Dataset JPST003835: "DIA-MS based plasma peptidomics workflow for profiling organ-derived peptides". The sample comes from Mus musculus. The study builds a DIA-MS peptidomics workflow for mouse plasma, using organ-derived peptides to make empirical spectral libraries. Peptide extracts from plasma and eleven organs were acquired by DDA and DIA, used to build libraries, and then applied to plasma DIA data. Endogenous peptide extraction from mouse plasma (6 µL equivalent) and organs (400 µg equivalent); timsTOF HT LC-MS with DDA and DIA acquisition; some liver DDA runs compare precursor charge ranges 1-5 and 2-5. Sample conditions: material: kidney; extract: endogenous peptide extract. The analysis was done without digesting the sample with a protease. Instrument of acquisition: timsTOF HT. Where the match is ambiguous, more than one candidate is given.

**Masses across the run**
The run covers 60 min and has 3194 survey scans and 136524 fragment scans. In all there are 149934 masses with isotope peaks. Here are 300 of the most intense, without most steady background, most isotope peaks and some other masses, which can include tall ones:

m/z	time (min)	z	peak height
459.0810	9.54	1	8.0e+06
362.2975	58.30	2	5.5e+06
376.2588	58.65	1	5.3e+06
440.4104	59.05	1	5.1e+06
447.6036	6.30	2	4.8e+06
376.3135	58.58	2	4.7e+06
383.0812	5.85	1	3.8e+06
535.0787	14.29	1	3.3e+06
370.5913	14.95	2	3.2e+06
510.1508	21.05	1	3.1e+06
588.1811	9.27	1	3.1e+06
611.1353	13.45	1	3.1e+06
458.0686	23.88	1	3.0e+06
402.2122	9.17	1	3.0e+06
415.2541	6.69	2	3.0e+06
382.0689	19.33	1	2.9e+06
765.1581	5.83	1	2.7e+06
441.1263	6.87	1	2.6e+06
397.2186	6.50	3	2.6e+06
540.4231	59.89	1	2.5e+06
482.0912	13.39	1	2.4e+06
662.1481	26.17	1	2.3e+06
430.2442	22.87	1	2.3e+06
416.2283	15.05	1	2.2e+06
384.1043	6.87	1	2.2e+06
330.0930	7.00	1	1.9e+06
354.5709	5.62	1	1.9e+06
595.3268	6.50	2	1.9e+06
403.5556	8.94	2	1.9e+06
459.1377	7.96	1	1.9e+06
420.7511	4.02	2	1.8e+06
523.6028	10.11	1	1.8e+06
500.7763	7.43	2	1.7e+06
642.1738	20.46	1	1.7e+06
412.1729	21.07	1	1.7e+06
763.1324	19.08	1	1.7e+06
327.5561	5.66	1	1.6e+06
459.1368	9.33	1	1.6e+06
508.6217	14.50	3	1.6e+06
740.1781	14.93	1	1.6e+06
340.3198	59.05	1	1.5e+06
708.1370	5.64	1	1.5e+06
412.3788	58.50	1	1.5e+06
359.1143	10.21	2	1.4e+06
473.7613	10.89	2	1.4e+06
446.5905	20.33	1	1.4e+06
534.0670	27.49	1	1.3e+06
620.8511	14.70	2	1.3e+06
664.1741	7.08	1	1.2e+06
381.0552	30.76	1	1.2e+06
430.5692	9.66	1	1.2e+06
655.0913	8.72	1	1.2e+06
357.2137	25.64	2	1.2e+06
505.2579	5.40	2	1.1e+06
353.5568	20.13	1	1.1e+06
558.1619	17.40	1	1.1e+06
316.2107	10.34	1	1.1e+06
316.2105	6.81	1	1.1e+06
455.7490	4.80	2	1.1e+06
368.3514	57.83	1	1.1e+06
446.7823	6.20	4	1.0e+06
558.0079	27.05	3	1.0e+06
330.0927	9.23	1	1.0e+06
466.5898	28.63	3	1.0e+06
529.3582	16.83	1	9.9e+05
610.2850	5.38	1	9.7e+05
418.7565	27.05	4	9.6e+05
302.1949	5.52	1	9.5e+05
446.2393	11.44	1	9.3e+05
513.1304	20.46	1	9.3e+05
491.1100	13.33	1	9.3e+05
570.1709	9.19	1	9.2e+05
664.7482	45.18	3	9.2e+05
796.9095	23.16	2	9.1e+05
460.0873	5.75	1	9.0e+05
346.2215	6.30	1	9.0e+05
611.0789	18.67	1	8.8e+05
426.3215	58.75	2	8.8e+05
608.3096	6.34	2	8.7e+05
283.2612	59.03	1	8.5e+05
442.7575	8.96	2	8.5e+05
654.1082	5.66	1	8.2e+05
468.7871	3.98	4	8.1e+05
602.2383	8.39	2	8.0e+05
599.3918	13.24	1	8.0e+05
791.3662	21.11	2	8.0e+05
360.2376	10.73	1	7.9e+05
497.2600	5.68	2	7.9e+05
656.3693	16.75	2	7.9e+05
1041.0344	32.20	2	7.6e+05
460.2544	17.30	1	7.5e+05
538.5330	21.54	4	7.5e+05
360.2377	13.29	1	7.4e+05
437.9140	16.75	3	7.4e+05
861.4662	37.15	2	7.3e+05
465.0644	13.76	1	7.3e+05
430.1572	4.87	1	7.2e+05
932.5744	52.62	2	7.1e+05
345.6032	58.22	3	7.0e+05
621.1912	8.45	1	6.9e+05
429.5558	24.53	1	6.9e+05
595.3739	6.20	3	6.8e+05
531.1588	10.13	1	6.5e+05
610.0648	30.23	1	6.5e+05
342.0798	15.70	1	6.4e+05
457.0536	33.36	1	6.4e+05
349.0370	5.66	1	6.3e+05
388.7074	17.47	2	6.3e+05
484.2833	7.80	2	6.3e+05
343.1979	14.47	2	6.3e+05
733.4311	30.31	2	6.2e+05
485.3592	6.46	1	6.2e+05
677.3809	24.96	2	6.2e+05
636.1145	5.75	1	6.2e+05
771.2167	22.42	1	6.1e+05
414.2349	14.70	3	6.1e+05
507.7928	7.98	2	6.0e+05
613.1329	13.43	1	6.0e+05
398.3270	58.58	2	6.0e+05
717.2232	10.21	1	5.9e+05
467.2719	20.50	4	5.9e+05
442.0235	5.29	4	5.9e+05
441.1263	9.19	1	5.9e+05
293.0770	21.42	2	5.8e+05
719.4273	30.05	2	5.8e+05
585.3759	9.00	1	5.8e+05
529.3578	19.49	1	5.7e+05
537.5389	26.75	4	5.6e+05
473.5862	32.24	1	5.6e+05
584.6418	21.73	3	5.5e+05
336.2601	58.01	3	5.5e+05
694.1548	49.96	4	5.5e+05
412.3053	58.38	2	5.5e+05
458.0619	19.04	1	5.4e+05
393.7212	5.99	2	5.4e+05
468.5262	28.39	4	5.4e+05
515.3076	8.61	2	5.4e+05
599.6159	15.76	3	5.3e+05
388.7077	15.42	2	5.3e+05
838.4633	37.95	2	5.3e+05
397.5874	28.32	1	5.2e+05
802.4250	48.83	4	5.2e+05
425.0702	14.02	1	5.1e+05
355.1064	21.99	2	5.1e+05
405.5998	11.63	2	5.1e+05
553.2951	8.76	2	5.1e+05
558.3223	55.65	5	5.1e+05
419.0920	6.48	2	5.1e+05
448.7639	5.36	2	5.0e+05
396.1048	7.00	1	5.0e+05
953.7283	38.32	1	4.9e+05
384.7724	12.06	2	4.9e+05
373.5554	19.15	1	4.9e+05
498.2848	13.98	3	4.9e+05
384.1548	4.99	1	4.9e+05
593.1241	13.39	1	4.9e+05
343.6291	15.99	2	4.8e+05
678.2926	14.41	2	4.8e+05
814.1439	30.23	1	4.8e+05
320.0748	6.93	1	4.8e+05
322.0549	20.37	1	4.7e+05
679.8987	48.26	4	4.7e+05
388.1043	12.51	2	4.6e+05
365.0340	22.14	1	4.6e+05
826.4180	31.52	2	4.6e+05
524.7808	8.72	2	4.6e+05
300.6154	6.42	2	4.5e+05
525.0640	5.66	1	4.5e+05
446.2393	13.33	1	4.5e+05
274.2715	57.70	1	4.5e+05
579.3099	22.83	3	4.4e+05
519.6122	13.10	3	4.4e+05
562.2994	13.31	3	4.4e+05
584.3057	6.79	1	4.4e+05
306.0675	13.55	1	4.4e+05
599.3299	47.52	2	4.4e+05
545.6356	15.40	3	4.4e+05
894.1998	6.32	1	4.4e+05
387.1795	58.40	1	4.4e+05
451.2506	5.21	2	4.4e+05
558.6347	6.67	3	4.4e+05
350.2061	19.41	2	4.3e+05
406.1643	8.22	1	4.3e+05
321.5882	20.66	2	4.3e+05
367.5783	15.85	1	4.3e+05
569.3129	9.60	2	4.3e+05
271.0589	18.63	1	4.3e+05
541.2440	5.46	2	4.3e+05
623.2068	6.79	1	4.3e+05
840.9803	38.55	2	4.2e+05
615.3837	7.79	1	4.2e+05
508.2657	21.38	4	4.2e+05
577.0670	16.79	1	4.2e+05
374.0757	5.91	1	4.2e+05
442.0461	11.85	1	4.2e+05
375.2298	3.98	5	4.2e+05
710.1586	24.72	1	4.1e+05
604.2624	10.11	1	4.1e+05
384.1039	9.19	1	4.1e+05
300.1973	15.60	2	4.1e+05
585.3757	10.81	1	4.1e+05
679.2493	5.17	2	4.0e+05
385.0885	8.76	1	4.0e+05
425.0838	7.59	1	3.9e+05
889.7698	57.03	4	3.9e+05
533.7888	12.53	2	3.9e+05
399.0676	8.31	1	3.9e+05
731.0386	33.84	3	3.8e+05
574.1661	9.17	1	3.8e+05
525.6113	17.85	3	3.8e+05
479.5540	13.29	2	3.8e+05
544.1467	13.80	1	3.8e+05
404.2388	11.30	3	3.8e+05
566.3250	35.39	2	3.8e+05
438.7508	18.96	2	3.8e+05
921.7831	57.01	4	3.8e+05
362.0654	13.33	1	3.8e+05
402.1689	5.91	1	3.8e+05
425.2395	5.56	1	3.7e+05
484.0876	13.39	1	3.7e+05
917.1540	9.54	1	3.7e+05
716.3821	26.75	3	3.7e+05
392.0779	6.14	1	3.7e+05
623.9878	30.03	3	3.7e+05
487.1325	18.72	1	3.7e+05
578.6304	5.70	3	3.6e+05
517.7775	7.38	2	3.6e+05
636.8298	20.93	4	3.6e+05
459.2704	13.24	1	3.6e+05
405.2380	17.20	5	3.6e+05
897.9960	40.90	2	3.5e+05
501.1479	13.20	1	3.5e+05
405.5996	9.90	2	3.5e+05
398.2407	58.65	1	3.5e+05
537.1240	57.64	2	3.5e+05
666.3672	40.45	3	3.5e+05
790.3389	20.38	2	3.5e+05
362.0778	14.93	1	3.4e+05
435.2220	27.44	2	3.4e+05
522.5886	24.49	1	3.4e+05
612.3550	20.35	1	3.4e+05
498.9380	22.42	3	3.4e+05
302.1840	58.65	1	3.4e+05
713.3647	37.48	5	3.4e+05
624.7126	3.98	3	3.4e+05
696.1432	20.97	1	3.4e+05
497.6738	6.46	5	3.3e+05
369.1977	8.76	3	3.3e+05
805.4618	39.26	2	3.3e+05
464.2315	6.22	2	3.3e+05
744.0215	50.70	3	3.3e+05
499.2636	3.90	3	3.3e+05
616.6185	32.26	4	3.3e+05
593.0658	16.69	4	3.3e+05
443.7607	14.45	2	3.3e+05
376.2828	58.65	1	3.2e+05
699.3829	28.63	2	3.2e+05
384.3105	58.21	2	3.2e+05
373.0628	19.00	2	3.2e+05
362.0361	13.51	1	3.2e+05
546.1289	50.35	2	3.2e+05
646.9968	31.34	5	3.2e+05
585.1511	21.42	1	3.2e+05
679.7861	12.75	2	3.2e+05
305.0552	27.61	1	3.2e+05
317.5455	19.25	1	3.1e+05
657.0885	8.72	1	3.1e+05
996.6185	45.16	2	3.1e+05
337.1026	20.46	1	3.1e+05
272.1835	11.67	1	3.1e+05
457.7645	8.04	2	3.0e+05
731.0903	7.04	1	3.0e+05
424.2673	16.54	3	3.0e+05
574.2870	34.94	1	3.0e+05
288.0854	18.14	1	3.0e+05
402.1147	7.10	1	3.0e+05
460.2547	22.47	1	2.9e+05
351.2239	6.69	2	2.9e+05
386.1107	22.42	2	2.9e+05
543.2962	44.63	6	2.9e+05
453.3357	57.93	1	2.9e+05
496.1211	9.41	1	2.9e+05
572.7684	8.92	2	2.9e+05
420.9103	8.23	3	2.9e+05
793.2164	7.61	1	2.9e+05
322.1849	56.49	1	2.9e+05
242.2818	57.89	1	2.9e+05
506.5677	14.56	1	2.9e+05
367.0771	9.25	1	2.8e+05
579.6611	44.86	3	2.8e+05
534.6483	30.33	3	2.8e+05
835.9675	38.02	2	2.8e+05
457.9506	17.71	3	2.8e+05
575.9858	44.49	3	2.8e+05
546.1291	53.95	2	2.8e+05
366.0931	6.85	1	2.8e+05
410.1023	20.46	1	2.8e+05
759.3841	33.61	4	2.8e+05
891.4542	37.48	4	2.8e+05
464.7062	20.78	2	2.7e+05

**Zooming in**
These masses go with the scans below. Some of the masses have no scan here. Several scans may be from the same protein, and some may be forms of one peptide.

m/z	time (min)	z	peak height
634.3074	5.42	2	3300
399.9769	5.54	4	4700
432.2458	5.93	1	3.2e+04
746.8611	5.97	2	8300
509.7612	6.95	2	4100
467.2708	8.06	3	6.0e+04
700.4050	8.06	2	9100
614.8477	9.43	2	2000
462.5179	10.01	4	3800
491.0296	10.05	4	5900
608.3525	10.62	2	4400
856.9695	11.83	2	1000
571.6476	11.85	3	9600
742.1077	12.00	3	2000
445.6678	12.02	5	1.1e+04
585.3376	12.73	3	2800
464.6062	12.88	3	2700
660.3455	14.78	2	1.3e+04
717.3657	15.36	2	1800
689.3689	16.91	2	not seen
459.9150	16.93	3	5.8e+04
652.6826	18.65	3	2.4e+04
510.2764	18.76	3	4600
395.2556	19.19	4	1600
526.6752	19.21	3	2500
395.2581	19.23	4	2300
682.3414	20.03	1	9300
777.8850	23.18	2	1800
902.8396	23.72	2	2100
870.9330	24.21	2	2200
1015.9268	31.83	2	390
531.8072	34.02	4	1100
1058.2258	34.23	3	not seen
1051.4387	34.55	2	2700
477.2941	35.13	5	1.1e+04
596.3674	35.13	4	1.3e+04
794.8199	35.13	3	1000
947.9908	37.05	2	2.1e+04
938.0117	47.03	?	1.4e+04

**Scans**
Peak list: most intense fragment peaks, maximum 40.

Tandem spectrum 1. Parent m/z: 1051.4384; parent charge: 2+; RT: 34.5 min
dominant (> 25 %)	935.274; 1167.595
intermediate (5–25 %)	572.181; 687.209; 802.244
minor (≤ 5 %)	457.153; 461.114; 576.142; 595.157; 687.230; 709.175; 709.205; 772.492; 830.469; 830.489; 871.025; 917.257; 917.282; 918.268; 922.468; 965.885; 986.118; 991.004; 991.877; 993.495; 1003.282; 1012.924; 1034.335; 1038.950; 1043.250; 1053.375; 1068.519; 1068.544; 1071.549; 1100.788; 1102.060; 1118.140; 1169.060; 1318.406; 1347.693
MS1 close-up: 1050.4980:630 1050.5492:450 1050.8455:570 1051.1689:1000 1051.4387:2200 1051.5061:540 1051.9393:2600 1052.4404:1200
Suggested sequence: ALLEEHDIFVPEDDDDDD
Assignment confidence: 0.60
Alternatives: something unlisted (0.40)
Peak assignments:
935.27  y8
1167.60  b10
687.21  internal PEDDDD
572.18  internal PEDDD
576.14  y5-H2O
457.15  internal PEDD
1034.34  y9
461.11  y4-H2O
1068.52  b9
917.26  y8-H2O
709.18  y6

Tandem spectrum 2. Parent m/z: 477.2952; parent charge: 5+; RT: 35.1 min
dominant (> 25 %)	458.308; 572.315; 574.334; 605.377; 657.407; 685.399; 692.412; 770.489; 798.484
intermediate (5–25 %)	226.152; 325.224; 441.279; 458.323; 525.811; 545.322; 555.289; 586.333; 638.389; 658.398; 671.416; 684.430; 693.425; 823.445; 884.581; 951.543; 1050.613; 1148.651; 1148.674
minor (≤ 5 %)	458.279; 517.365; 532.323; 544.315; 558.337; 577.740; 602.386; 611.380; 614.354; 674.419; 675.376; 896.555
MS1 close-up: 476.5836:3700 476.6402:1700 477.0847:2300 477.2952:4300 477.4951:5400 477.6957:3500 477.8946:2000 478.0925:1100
Suggested sequence: VIVTRSGAILPKPVKMSFGLLR
Assignment confidence: 0.90
Alternatives: none found
Peak assignments:
692.41  y6
657.41  y18+++
458.31  y4
574.33  y10++
605.38  y5
823.45  y7
951.54  y8
325.22  internal KPV
441.28  y4-NH3
525.81  y9++
658.40  b13-NH3++
1050.61  y9
638.39  y11++
458.28  y12+++
675.38  y6-NH3

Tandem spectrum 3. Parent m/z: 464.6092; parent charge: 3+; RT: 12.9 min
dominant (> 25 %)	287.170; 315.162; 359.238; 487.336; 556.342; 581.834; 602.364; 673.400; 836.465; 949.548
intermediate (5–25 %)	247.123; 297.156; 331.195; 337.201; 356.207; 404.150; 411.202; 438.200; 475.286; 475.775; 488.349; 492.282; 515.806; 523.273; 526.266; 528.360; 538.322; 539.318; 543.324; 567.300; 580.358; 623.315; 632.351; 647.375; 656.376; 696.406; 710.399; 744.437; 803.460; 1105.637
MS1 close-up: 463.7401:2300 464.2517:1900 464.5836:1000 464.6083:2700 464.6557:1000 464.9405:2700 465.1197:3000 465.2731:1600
Suggested sequence: KTGGVLYADKALR
Assignment confidence: 0.90
Alternatives: none found
Peak assignments:
673.40  y6
836.47  y7
602.36  y5
487.34  y4
287.17  b3
359.24  y3
949.55  y8
581.83  y11++
556.34  b6
696.41  precursor++
539.32  b6-NH3
656.38  y6-NH3
337.20  y6++
1105.64  y10
475.29  y8++
515.81  y9-H2O++
632.35  y12++

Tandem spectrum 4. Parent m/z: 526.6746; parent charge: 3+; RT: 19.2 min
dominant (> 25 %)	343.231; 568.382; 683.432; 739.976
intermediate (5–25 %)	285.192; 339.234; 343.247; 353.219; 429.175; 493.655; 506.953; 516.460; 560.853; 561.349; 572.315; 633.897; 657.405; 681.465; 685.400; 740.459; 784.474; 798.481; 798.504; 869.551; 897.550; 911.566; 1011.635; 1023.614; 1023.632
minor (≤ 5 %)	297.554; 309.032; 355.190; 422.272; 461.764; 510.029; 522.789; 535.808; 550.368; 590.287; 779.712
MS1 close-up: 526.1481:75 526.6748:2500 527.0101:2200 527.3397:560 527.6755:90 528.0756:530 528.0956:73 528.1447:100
Suggested sequence: VIVTRSGAILPKPVK
Assignment confidence: 0.99
Alternatives: none found
Peak assignments:
683.43  y13++
343.23  y3
739.98  y14++
568.38  y5
784.47  b8
897.55  b9
633.90  y12++
681.47  y6
869.55  a9
285.19  b5++
493.66  y14+++

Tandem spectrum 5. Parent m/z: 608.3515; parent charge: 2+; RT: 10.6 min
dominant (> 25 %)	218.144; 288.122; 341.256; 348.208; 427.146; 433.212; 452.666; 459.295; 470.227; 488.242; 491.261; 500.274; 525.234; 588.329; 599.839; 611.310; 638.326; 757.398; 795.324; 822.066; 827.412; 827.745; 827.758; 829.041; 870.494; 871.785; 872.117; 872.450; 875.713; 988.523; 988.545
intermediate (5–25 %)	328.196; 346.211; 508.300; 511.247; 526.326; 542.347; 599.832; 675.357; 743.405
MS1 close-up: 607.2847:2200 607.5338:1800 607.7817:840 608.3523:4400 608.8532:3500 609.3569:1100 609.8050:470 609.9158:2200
Suggested sequence: KVIEASEIQAK
Assignment confidence: 0.99
Alternatives: none found
Peak assignments:
988.52  y9
757.40  b7
870.49  b8
588.33  y5
491.26  b9-NH3++
599.84  precursor-NH3++
341.26  b3
459.30  y4
346.21  y3
328.20  y3-H2O
675.36  y6

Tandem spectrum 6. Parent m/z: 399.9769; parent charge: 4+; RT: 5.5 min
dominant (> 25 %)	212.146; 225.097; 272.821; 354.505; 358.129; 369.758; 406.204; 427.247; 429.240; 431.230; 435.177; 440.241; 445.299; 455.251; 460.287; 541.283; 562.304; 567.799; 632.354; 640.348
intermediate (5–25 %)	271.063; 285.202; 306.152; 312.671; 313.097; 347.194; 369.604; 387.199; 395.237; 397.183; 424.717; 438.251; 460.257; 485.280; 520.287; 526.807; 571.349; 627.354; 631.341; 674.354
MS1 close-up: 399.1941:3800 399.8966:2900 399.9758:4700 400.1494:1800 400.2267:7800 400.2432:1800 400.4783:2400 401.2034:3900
Suggested sequence: no peptide assigned

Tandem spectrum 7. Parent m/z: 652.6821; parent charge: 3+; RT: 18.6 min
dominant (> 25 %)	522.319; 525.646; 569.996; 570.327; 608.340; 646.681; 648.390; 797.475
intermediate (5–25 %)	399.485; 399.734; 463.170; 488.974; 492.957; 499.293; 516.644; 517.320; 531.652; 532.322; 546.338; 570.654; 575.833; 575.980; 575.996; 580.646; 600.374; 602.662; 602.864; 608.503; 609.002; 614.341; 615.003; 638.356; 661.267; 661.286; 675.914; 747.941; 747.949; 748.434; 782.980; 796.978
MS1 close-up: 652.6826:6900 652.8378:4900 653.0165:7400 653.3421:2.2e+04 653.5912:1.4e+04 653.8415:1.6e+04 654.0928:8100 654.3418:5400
Suggested sequence: WGQIRRGVTIKPTVDDD
Assignment confidence: 0.60
Alternatives: something unlisted (0.40)
Peak assignments:
646.68  precursor-H2O+++
648.39  b11++
661.27  y6
463.17  y4
575.83  b10-NH3++
796.98  b14++

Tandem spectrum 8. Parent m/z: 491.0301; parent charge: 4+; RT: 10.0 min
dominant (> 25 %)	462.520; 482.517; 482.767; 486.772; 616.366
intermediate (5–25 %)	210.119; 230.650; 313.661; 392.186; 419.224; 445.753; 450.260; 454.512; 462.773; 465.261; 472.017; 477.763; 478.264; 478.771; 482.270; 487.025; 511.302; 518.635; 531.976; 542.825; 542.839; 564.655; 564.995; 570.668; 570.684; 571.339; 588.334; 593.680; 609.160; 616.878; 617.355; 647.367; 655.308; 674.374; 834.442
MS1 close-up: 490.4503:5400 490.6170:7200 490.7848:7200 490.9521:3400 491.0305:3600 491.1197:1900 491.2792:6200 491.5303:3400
Suggested sequence: NHRPPQPLKGRTVRASF
Assignment confidence: 0.90
Alternatives: none found
Peak assignments:
616.37  y11++
462.52  y16++++
486.77  precursor-NH3++++
570.67  y15+++
487.03  precursor-NH3++++ iso1
511.30  y9++
462.77  y16++++ iso1
518.64  y14+++

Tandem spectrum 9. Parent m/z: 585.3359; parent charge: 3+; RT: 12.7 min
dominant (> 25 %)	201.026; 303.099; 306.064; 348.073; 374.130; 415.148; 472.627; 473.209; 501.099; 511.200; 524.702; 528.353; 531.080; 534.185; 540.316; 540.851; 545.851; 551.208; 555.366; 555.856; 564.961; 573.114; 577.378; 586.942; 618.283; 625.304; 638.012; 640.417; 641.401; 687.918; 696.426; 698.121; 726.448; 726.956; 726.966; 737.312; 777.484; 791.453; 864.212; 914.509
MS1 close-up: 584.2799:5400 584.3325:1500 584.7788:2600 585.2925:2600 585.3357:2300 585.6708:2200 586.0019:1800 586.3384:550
Suggested sequence: (+42.01)-MEAVPEKKKKVATVPG
Assignment confidence: 0.90
Alternatives: none found
Peak assignments:
791.45  b14++
303.10  b2
641.40  y12++
473.21  b4
726.96  y14++ iso1
726.45  y14++
528.35  y10++

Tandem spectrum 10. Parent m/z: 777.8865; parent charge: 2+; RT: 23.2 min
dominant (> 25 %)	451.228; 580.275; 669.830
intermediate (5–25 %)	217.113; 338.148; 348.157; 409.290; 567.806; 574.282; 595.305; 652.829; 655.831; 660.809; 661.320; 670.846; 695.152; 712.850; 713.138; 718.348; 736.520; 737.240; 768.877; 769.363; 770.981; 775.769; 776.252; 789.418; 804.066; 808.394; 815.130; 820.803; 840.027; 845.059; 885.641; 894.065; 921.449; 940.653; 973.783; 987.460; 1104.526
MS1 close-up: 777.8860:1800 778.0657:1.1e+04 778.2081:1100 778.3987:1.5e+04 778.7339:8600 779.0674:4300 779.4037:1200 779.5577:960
Suggested sequence: (+42.01)-ASHLELNNGTKMPT
Assignment confidence: 0.99
Alternatives: none found
Peak assignments:
669.83  b12++
580.28  b5
451.23  b4
348.16  y3
595.31  b11-H2O++
768.88  precursor-H2O++
921.45  b8
338.15  b3
660.81  b12-H2O++
718.35  b13++
661.32  b12-NH3++
712.85  y13-NH3++
1104.53  y10
769.36  precursor-NH3++

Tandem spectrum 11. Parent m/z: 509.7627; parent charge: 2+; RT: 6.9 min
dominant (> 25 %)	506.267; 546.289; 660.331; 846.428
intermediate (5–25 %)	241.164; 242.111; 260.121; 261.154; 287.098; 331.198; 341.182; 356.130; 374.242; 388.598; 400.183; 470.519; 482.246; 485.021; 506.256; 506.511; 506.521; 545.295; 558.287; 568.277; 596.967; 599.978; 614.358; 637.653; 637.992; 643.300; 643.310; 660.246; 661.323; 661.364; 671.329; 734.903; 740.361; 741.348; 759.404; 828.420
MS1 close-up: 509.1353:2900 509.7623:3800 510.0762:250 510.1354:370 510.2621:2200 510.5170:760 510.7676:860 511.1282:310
Suggested sequence: TASVNGDLKN
Assignment confidence: 0.99
Alternatives: none found
Peak assignments:
660.33  y6
846.43  y8
546.29  y5
759.40  y7
400.18  internal NGDL
260.12  b3
261.15  y2
740.36  b8-H2O
242.11  b3-H2O
341.18  b4-H2O
374.24  y3
287.10  internal NGD
643.30  y6-NH3
741.35  b8-NH3
828.42  y8-H2O

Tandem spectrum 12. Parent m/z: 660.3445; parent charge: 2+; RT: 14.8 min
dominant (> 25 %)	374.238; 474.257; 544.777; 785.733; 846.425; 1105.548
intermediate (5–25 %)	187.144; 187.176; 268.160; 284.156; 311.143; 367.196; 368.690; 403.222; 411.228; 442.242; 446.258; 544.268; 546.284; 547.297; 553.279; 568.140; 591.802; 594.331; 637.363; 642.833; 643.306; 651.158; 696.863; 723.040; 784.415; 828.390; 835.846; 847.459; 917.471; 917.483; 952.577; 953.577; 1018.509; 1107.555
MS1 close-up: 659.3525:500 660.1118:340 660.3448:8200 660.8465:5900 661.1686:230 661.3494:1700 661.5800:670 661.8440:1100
Against scan 11, the neutral mass is about 301.16 Da heavier. The peaks in common include scan 11's y3, y5 and y8.
Suggested sequence: TLSTASVNGDLKN
Assignment confidence: 0.99
Alternatives: none found
Peak assignments:
1105.55  y11
846.43  y8
474.26  b5
374.24  y3
917.47  y9
643.31  y6-NH3
546.28  y5
284.16  b3-H2O
446.26  a5
544.27  y11-H2O++
403.22  b4
187.14  a2
1018.51  y10
553.28  y11++

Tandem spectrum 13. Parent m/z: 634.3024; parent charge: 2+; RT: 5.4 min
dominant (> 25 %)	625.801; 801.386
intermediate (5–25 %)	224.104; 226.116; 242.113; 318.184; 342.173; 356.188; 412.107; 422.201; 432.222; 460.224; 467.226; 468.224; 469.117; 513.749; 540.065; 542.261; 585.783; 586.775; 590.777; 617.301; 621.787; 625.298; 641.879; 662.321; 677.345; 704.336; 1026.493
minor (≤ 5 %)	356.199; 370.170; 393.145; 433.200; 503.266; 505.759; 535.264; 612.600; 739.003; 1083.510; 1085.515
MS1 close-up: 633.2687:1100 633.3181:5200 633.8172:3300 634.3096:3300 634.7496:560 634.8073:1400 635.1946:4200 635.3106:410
Suggested sequence: PSGPQPSGGAGGGGGK
Assignment confidence: 0.99
Alternatives: none found
Peak assignments:
801.39  y11
625.80  precursor-NH3++
467.23  b5
542.26  y14++
625.30  precursor-H2O++
513.75  y13++
585.78  y15++
704.34  y10
1026.49  y13
242.11  b3
432.22  y6
617.30  y9
224.10  b3-H2O
503.27  y7
1083.51  y14
370.17  internal SGPQ

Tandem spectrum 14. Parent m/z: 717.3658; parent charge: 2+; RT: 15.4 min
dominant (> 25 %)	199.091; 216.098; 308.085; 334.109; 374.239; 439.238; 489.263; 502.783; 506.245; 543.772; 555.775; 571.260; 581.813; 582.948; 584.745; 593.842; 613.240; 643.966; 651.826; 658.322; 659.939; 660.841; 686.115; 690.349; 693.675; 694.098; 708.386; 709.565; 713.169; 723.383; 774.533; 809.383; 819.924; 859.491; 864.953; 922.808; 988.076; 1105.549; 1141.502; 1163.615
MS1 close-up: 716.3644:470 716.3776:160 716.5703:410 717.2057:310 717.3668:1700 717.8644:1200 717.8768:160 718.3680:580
Suggested sequence: NTLSTASVNGDLKN
Assignment confidence: 0.90
Alternatives: none found
Peak assignments:
1105.55  y11
374.24  y3
489.26  y4
216.10  b2
651.83  y13-NH3++

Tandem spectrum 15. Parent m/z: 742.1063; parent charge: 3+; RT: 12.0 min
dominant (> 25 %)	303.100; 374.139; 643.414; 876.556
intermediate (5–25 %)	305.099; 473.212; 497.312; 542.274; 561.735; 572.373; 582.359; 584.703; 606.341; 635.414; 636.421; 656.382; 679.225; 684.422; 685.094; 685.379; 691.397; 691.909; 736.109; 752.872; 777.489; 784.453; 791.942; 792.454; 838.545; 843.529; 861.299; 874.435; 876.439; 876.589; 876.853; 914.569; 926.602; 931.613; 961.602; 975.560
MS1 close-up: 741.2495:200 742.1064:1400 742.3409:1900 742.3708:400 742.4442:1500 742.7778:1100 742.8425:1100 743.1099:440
Relative to scan 9, the neutral mass is about 470.31 Da heavier. The peaks in common include scan 9's b2 and b4. Moved by the same mass, divided by the ion's charge: scan 9's y12++ to 876.56 (y16++ here), y14++ to 961.60 (y18++ here).
Suggested sequence: (+42.01)-MEAVPEKKKKVATVPGTLKK
Assignment confidence: 0.90
Alternatives: none found
Peak assignments:
374.14  b3
876.56  y16++
643.41  y6
303.10  b2
684.42  y19+++
736.11  precursor-H2O+++
606.34  b10++
691.40  b12++
473.21  b4
843.53  y8
914.57  y9
961.60  y18++
975.56  b18++
635.41  y12++

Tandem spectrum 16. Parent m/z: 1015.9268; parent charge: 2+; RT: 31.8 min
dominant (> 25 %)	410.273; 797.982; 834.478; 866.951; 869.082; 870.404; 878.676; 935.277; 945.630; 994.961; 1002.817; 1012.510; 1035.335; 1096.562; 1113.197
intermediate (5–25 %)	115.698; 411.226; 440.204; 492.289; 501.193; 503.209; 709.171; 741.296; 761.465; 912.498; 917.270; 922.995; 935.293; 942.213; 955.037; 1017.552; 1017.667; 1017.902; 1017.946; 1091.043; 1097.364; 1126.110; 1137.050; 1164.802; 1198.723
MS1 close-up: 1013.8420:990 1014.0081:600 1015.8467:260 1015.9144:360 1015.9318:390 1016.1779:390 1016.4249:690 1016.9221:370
Suggested sequence: LLEEHDIFVPEDDDDDD
Assignment confidence: 0.60
Alternatives: something unlisted (0.40)
Peak assignments:
935.28  y8
1096.56  b9
709.17  y6
917.27  y8-H2O

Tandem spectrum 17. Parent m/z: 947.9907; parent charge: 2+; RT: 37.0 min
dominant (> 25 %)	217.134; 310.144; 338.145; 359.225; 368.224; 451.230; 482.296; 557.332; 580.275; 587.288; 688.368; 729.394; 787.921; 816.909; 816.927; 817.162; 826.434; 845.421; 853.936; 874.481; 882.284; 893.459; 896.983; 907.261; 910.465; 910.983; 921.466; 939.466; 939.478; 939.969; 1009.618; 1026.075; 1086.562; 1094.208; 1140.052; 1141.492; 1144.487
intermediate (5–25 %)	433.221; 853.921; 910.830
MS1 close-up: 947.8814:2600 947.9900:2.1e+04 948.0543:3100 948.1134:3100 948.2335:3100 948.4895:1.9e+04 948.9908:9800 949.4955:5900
Against scan 10, the neutral mass is about 340.21 Da heavier. The peaks in common include scan 10's b3, b4 and b5. Moved by the same mass: that scan's y3 to 688.37 (y7 here).
Suggested sequence: (+42.01)-ASHLELNNGTKMPTLGLG
Assignment confidence: 0.90
Alternatives: none found
Peak assignments:
557.33  y6
580.28  b5
451.23  b4
338.15  b3
910.47  b17++
816.91  b15-NH3++
845.42  b16-NH3++
688.37  y7
482.30  internal PTLGL
359.23  y4
853.94  b16++
939.48  precursor-NH3++
433.22  b4-H2O

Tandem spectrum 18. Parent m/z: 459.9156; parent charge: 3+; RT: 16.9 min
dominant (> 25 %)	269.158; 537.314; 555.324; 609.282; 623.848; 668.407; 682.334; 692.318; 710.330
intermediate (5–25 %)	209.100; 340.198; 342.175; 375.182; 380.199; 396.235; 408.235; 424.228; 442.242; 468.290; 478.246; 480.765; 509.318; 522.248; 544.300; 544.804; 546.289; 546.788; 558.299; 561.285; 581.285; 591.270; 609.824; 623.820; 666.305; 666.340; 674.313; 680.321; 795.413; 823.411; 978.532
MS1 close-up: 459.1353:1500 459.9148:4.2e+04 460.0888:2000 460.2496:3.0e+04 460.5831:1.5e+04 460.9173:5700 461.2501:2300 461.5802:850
Suggested sequence: MSRFSTLSKAHL
Assignment confidence: 0.99
Alternatives: none found
Peak assignments:
555.32  y5
710.33  b6
623.85  y11++
269.16  y2
692.32  b6-H2O
682.33  a6
609.28  b5
537.31  y5-H2O
668.41  y6
468.29  y4
340.20  y3
591.27  b5-H2O
623.82  b11++
581.29  a5
424.23  internal SKAH
375.18  b3
795.41  a7
823.41  b7
546.79  b10-H2O++ iso1
522.25  b4
546.29  b10-H2O++

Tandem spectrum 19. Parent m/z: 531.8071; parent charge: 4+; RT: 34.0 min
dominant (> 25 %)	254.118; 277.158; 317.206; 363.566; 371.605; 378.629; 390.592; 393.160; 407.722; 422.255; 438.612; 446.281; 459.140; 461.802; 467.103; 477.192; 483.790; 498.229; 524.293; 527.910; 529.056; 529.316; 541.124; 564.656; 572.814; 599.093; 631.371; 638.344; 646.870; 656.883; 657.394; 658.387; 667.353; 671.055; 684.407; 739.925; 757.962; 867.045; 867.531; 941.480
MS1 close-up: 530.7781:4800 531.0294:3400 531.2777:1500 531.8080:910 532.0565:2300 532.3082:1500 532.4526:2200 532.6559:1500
Suggested sequence: unknown

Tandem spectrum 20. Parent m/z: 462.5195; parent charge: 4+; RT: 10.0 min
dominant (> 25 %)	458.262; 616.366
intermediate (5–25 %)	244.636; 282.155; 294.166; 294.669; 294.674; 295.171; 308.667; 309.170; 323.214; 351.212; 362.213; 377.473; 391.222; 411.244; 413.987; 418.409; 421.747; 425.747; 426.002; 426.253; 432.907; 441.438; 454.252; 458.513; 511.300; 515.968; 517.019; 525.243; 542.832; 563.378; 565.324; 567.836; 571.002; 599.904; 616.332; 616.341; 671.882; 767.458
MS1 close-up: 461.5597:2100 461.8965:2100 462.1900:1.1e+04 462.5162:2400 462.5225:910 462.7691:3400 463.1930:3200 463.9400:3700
Suggested sequence: HRPPQPLKGRTVRASF
Assignment confidence: 0.90
Alternatives: none found
Peak assignments:
616.37  y11++
458.26  precursor-NH3++++
511.30  y9++
294.17  b2
567.84  y10++
671.88  y12-NH3++
411.24  y11+++
458.51  precursor-NH3++++ iso1
244.64  b4++
616.33  b5
308.67  b5++
391.22  b3
351.21  internal RPP

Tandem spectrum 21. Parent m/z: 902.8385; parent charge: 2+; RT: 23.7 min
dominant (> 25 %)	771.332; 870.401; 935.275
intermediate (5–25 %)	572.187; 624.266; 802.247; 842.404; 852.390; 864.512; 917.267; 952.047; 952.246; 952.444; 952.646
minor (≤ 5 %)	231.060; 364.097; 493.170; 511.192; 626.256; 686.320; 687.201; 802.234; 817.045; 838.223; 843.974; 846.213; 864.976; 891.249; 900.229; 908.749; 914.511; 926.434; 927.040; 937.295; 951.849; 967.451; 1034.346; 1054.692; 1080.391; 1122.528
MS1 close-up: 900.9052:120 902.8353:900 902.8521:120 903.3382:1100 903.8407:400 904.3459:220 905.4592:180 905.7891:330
Suggested sequence: EEHDIFVPEDDDDDD
Assignment confidence: 0.90
Alternatives: none found
Peak assignments:
935.28  y8
870.40  b7
771.33  b6
624.27  b5
917.27  y8-H2O
572.19  internal PEDDD
852.39  b7-H2O
842.40  a7
838.22  y7
493.17  b4-H2O
231.06  y2-H2O
364.10  y3
967.45  b8
1034.35  y9

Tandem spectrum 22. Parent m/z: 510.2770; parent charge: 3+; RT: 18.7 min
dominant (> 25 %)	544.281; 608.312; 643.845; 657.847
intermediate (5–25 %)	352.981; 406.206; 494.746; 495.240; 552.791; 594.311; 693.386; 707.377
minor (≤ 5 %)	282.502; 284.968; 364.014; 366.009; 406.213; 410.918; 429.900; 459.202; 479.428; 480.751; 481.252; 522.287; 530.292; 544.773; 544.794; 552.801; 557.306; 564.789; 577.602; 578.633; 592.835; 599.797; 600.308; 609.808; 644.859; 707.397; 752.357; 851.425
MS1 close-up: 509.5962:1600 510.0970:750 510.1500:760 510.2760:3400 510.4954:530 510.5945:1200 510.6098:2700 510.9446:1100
Suggested sequence: SNAWHRVHVQVVP
Assignment confidence: 0.99
Alternatives: none found
Peak assignments:
608.31  b10++
657.85  b11++
544.28  b9++
707.38  b12++
494.75  b8++
851.43  b7
752.36  b6
530.29  internal HRVH
599.80  b10-NH3++
459.20  b4

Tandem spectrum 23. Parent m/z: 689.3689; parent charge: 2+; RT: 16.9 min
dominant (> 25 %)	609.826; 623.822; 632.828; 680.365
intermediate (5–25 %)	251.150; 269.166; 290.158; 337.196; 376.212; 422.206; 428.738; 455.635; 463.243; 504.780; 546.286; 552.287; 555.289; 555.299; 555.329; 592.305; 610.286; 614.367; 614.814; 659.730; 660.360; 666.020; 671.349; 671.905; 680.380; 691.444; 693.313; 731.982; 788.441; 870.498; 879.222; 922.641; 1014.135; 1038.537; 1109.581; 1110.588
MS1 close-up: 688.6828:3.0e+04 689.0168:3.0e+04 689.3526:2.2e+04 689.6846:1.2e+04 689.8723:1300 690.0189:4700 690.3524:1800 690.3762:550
Same neutral mass as scan 18, in a different charge state and at about the same time. Recurring here: scan 18's b11++, y2 and y5.
Suggested sequence: MSRFSTLSKAHL
Assignment confidence: 0.90
Alternatives: none found
Peak assignments:
623.82  b11++
680.37  precursor-H2O++
546.29  b10-H2O++
1038.54  b9
693.31  b6-NH3
555.29  b10++
555.33  y5
1110.59  b10 iso1
614.81  b11-H2O++
269.17  y2
251.15  y2-H2O
1109.58  b10

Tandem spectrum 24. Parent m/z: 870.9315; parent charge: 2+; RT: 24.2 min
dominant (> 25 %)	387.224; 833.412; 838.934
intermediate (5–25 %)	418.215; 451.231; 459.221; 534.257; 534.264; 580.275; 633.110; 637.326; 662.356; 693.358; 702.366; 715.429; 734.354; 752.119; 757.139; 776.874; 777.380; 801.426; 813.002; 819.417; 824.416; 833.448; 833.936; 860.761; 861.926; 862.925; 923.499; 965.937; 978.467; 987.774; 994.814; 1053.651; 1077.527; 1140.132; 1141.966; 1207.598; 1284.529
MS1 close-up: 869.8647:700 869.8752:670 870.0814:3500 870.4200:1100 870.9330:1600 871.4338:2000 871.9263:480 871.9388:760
Compared with scan 17, the neutral mass is about 154.12 Da lighter. The peaks in common include scan 17's b4 and b5. Shifted by that mass, divided by the ion's charge: scan 17's b16++ to 776.87 (b14++ here), b17++ to 833.41 (b15++ here), y7 to 534.26 (y5 here).
Suggested sequence: (+42.01)-ASHLELNNGTKM(+15.99)PTLG
Assignment confidence: 0.99
Alternatives: none found
Peak assignments:
838.93  precursor-CH4SO++
387.22  y4
833.41  b15++
777.38  b14++ iso1
451.23  b4
662.36  y6
580.28  b5
693.36  b6
824.42  b15-H2O++
534.26  y5
459.22  y9-NH3++
776.87  b14++
861.93  precursor-H2O++
702.37  y13++
1207.60  b11
978.47  b9

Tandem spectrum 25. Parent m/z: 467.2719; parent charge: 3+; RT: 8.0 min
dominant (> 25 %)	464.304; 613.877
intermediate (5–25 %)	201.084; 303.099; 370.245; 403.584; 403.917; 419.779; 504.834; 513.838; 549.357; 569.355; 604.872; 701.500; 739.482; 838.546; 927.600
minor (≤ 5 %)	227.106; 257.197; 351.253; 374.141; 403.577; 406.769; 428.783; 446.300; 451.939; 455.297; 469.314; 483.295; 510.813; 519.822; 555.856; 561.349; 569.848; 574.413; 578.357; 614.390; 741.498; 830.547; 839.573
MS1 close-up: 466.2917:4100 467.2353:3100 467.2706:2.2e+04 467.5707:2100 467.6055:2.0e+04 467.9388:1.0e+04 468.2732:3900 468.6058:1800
Relative to scan 9, this peptide measures about 354.19 Da lighter. Recurring here: scan 9's b2. Moved by the same mass, divided by the ion's charge: that scan's y10++ to 351.25 (y6++ here), y12++ to 464.30 (y8++ here), y14++ to 549.36 (y10++ here).
Suggested sequence: (+42.01)-MEAVPEKKKKVA
Assignment confidence: 0.99
Alternatives: none found
Peak assignments:
464.30  y8++
613.88  y11++
549.36  y10++
513.84  y9++
604.87  y11-H2O++
927.60  y8
739.48  internal PEKKKK
303.10  b2
701.50  y6
504.83  y9-H2O++
483.30  internal PEKK
830.55  y7
374.14  b3
257.20  internal KK
351.25  y6++
455.30  y8-H2O++
406.77  y7-H2O++

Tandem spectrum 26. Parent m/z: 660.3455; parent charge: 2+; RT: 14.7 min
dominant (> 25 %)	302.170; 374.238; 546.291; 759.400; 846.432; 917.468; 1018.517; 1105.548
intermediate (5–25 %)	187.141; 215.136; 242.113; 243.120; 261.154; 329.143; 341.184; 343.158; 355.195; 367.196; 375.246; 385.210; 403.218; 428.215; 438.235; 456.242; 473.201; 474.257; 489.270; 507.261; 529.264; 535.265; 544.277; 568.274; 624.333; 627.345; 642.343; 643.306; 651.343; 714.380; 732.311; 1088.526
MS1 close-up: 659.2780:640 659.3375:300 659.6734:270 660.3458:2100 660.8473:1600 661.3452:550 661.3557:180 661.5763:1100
The same precursor as scan 12 and at about the same time. Recurring here: scan 12's b4, b5, y3, y5, y8, y9, y10 and y11.
Suggested sequence: TLSTASVNGDLKN
Assignment confidence: 0.99
Alternatives: none found
Peak assignments:
1105.55  y11
846.43  y8
917.47  y9
546.29  y5
759.40  y7
1018.52  y10
374.24  y3
302.17  b3
215.14  b2
261.15  y2
456.24  b5-H2O
642.34  b7-H2O
187.14  a2
385.21  b4-H2O
489.27  y4
403.22  b4
474.26  b5
1088.53  y11-NH3
643.31  y6-NH3
544.28  y11-H2O++
651.34  precursor-H2O++
529.26  y5-NH3

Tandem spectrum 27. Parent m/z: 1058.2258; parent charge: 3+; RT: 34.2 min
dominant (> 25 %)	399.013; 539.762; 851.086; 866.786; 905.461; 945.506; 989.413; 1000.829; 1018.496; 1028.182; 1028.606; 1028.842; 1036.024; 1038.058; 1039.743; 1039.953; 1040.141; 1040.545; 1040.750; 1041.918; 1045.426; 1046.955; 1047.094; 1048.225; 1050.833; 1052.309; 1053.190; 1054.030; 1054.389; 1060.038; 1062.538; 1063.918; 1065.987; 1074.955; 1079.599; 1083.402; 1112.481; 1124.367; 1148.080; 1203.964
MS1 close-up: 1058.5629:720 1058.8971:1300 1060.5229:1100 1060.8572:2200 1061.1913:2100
Suggested sequence: unassigned

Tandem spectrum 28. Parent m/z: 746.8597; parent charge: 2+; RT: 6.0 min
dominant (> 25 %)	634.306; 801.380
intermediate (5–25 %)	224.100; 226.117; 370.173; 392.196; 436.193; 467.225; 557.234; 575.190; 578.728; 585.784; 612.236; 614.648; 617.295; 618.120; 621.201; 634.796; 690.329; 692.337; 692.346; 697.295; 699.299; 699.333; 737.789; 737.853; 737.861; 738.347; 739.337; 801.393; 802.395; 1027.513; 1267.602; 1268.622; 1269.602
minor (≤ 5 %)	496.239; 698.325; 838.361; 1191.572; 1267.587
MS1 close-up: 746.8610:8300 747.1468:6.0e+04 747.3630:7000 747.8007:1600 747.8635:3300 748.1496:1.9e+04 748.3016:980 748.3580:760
Relative to scan 13, this peptide measures about 225.11 Da heavier. The peaks in common include scan 13's y9, y11 and y15++. Moved by the same mass: scan 13's b3 to 467.23 (b5 here), b5 to 692.34 (b7 here).
Suggested sequence: PQPSGPQPSGGAGGGGGK
Assignment confidence: 0.90
Alternatives: none found
Peak assignments:
634.31  y16++
801.38  y11
738.35  precursor-NH3++
1267.60  y16
692.34  b7
737.85  precursor-H2O++
370.17  internal QPSG
467.23  b5
226.12  b2
617.30  y9
392.20  b4-H2O
585.78  y15++
698.33  y17++

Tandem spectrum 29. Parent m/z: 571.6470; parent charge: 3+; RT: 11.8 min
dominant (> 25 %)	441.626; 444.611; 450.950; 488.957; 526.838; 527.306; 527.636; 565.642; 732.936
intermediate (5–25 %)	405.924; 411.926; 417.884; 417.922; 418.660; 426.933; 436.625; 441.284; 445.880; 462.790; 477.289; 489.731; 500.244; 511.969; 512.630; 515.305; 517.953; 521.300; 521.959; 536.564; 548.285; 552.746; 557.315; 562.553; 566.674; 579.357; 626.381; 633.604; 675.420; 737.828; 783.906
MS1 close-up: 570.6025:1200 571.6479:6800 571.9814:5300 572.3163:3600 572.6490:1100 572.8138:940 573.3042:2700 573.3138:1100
Suggested sequence: QIRRGVTIKPTVDDD
Assignment confidence: 0.90
Alternatives: none found
Peak assignments:
565.64  precursor-H2O+++
526.84  b9++
732.94  b13++
675.42  b12++
462.79  b8++

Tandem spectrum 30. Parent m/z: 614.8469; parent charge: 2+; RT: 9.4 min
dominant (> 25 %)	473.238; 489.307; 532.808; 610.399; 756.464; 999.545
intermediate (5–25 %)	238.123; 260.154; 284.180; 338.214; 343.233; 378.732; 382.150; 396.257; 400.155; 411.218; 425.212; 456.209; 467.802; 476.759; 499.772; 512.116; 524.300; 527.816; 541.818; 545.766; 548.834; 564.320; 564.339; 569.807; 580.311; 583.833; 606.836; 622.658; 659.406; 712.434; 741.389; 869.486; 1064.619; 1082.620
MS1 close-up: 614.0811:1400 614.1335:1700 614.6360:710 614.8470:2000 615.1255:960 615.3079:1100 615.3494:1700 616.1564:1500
Suggested sequence: TKENPGLKTIQ
Assignment confidence: 0.99
Alternatives: none found
Peak assignments:
756.46  y7
473.24  b4
532.81  b10-H2O++
999.55  y9
489.31  y4
659.41  y6
396.26  internal PGLK
378.73  y7++
343.23  internal LKT
541.82  b10++
1082.62  b10
456.21  b4-NH3
476.76  b9-NH3++
564.32  y10++
1064.62  b10-H2O

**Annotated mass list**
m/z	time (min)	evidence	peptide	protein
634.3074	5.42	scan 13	PSGPQPSGGAGGGGGK	Afg3l2
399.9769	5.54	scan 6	unknown	-
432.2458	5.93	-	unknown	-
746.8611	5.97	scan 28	PQPSGPQPSGGAGGGGGK	Afg3l2
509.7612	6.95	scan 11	TASVNGDLKN	Slc6a19
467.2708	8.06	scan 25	(+42.01)-MEAVPEKKKKVA	Rpl7
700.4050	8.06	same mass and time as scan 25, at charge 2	(+42.01)-MEAVPEKKKKVA	Rpl7
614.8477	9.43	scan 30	TKENPGLKTIQ	Pipox
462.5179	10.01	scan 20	HRPPQPLKGRTVRASF	Ca1
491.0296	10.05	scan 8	NHRPPQPLKGRTVRASF	Ca1
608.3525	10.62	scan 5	KVIEASEIQAK	Selenbp2 (or a close relative)
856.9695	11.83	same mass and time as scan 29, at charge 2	QIRRGVTIKPTVDDD	Eif2s3x
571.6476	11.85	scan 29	QIRRGVTIKPTVDDD	Eif2s3x
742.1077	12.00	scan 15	(+42.01)-MEAVPEKKKKVATVPGTLKK	Rpl7
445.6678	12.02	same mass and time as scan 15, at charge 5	(+42.01)-MEAVPEKKKKVATVPGTLKK	Rpl7
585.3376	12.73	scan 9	(+42.01)-MEAVPEKKKKVATVPG	Rpl7
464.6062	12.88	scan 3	KTGGVLYADKALR	Pipox
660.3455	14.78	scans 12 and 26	TLSTASVNGDLKN	Slc6a19
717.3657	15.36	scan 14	NTLSTASVNGDLKN	Slc6a19
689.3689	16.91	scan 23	MSRFSTLSKAHL	Pipox
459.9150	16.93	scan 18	MSRFSTLSKAHL	Pipox
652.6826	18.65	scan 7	WGQIRRGVTIKPTVDDD (uncertain)	Eif2s3x, if the peptide is right
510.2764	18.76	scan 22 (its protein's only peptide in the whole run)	SNAWHRVHVQVVP	Suox (rests on one peptide)
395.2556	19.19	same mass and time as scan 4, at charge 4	VIVTRSGAILPKPVK	Smdt1
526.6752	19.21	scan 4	VIVTRSGAILPKPVK	Smdt1
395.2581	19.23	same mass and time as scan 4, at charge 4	VIVTRSGAILPKPVK	Smdt1
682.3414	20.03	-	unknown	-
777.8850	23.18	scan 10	(+42.01)-ASHLELNNGTKMPT	Akr1b1
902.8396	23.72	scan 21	EEHDIFVPEDDDDDD	Smdt1
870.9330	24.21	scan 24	(+42.01)-ASHLELNNGTKM(+15.99)PTLG	Akr1b1
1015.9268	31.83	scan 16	LLEEHDIFVPEDDDDDD (uncertain)	Smdt1, if the peptide is right
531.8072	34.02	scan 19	unknown	-
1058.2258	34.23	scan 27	unknown	-
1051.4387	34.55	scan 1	ALLEEHDIFVPEDDDDDD (uncertain)	Smdt1, if the peptide is right
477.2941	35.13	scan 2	VIVTRSGAILPKPVKMSFGLLR	Smdt1
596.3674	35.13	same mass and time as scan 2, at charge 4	VIVTRSGAILPKPVKMSFGLLR	Smdt1
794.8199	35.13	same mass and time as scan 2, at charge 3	VIVTRSGAILPKPVKMSFGLLR	Smdt1
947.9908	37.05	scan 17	(+42.01)-ASHLELNNGTKMPTLGLG	Akr1b1
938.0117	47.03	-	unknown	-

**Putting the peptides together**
- Scans 2, 4 and 21: 3 peptides of Essential MCU regulator, mitochondrial (Smdt1, Q9DB10). These scans cover residues 48-69 and 93-107 of its 107 residues. Scans 1 and 16 may belong here too.
- Scans 3, 18, 23 and 30: 3 peptides of Peroxisomal sarcosine oxidase (Pipox, Q9D826). These scans cover residues 97-107, 144-156 and 379-390 of its 390 residues.
- Scans 8 and 20: 2 peptides of Carbonic anhydrase 1 (Ca1, P13634). These scans cover residues 245-261 of its 261 residues.
- Scans 9, 15 and 25: 3 peptides of Large ribosomal subunit protein uL30 (Rpl7, P14148). These scans cover residues 1-20 of its 270 residues.
- Scans 10, 17 and 24: 3 peptides of Aldo-keto reductase family 1 member B1 (Akr1b1, P45376). These scans cover residues 2-19 of its 316 residues.
- Scans 11, 12, 14 and 26: 3 peptides of Sodium-dependent neutral amino acid transporter B(0)AT1 (Slc6a19, Q9D687). These scans cover residues 621-634 of its 634 residues.
- Scans 13 and 28: 2 peptides of Mitochondrial inner membrane m-AAA protease component AFG3L2 (Afg3l2, Q8JZQ2). These scans cover residues 99-116 of its 802 residues.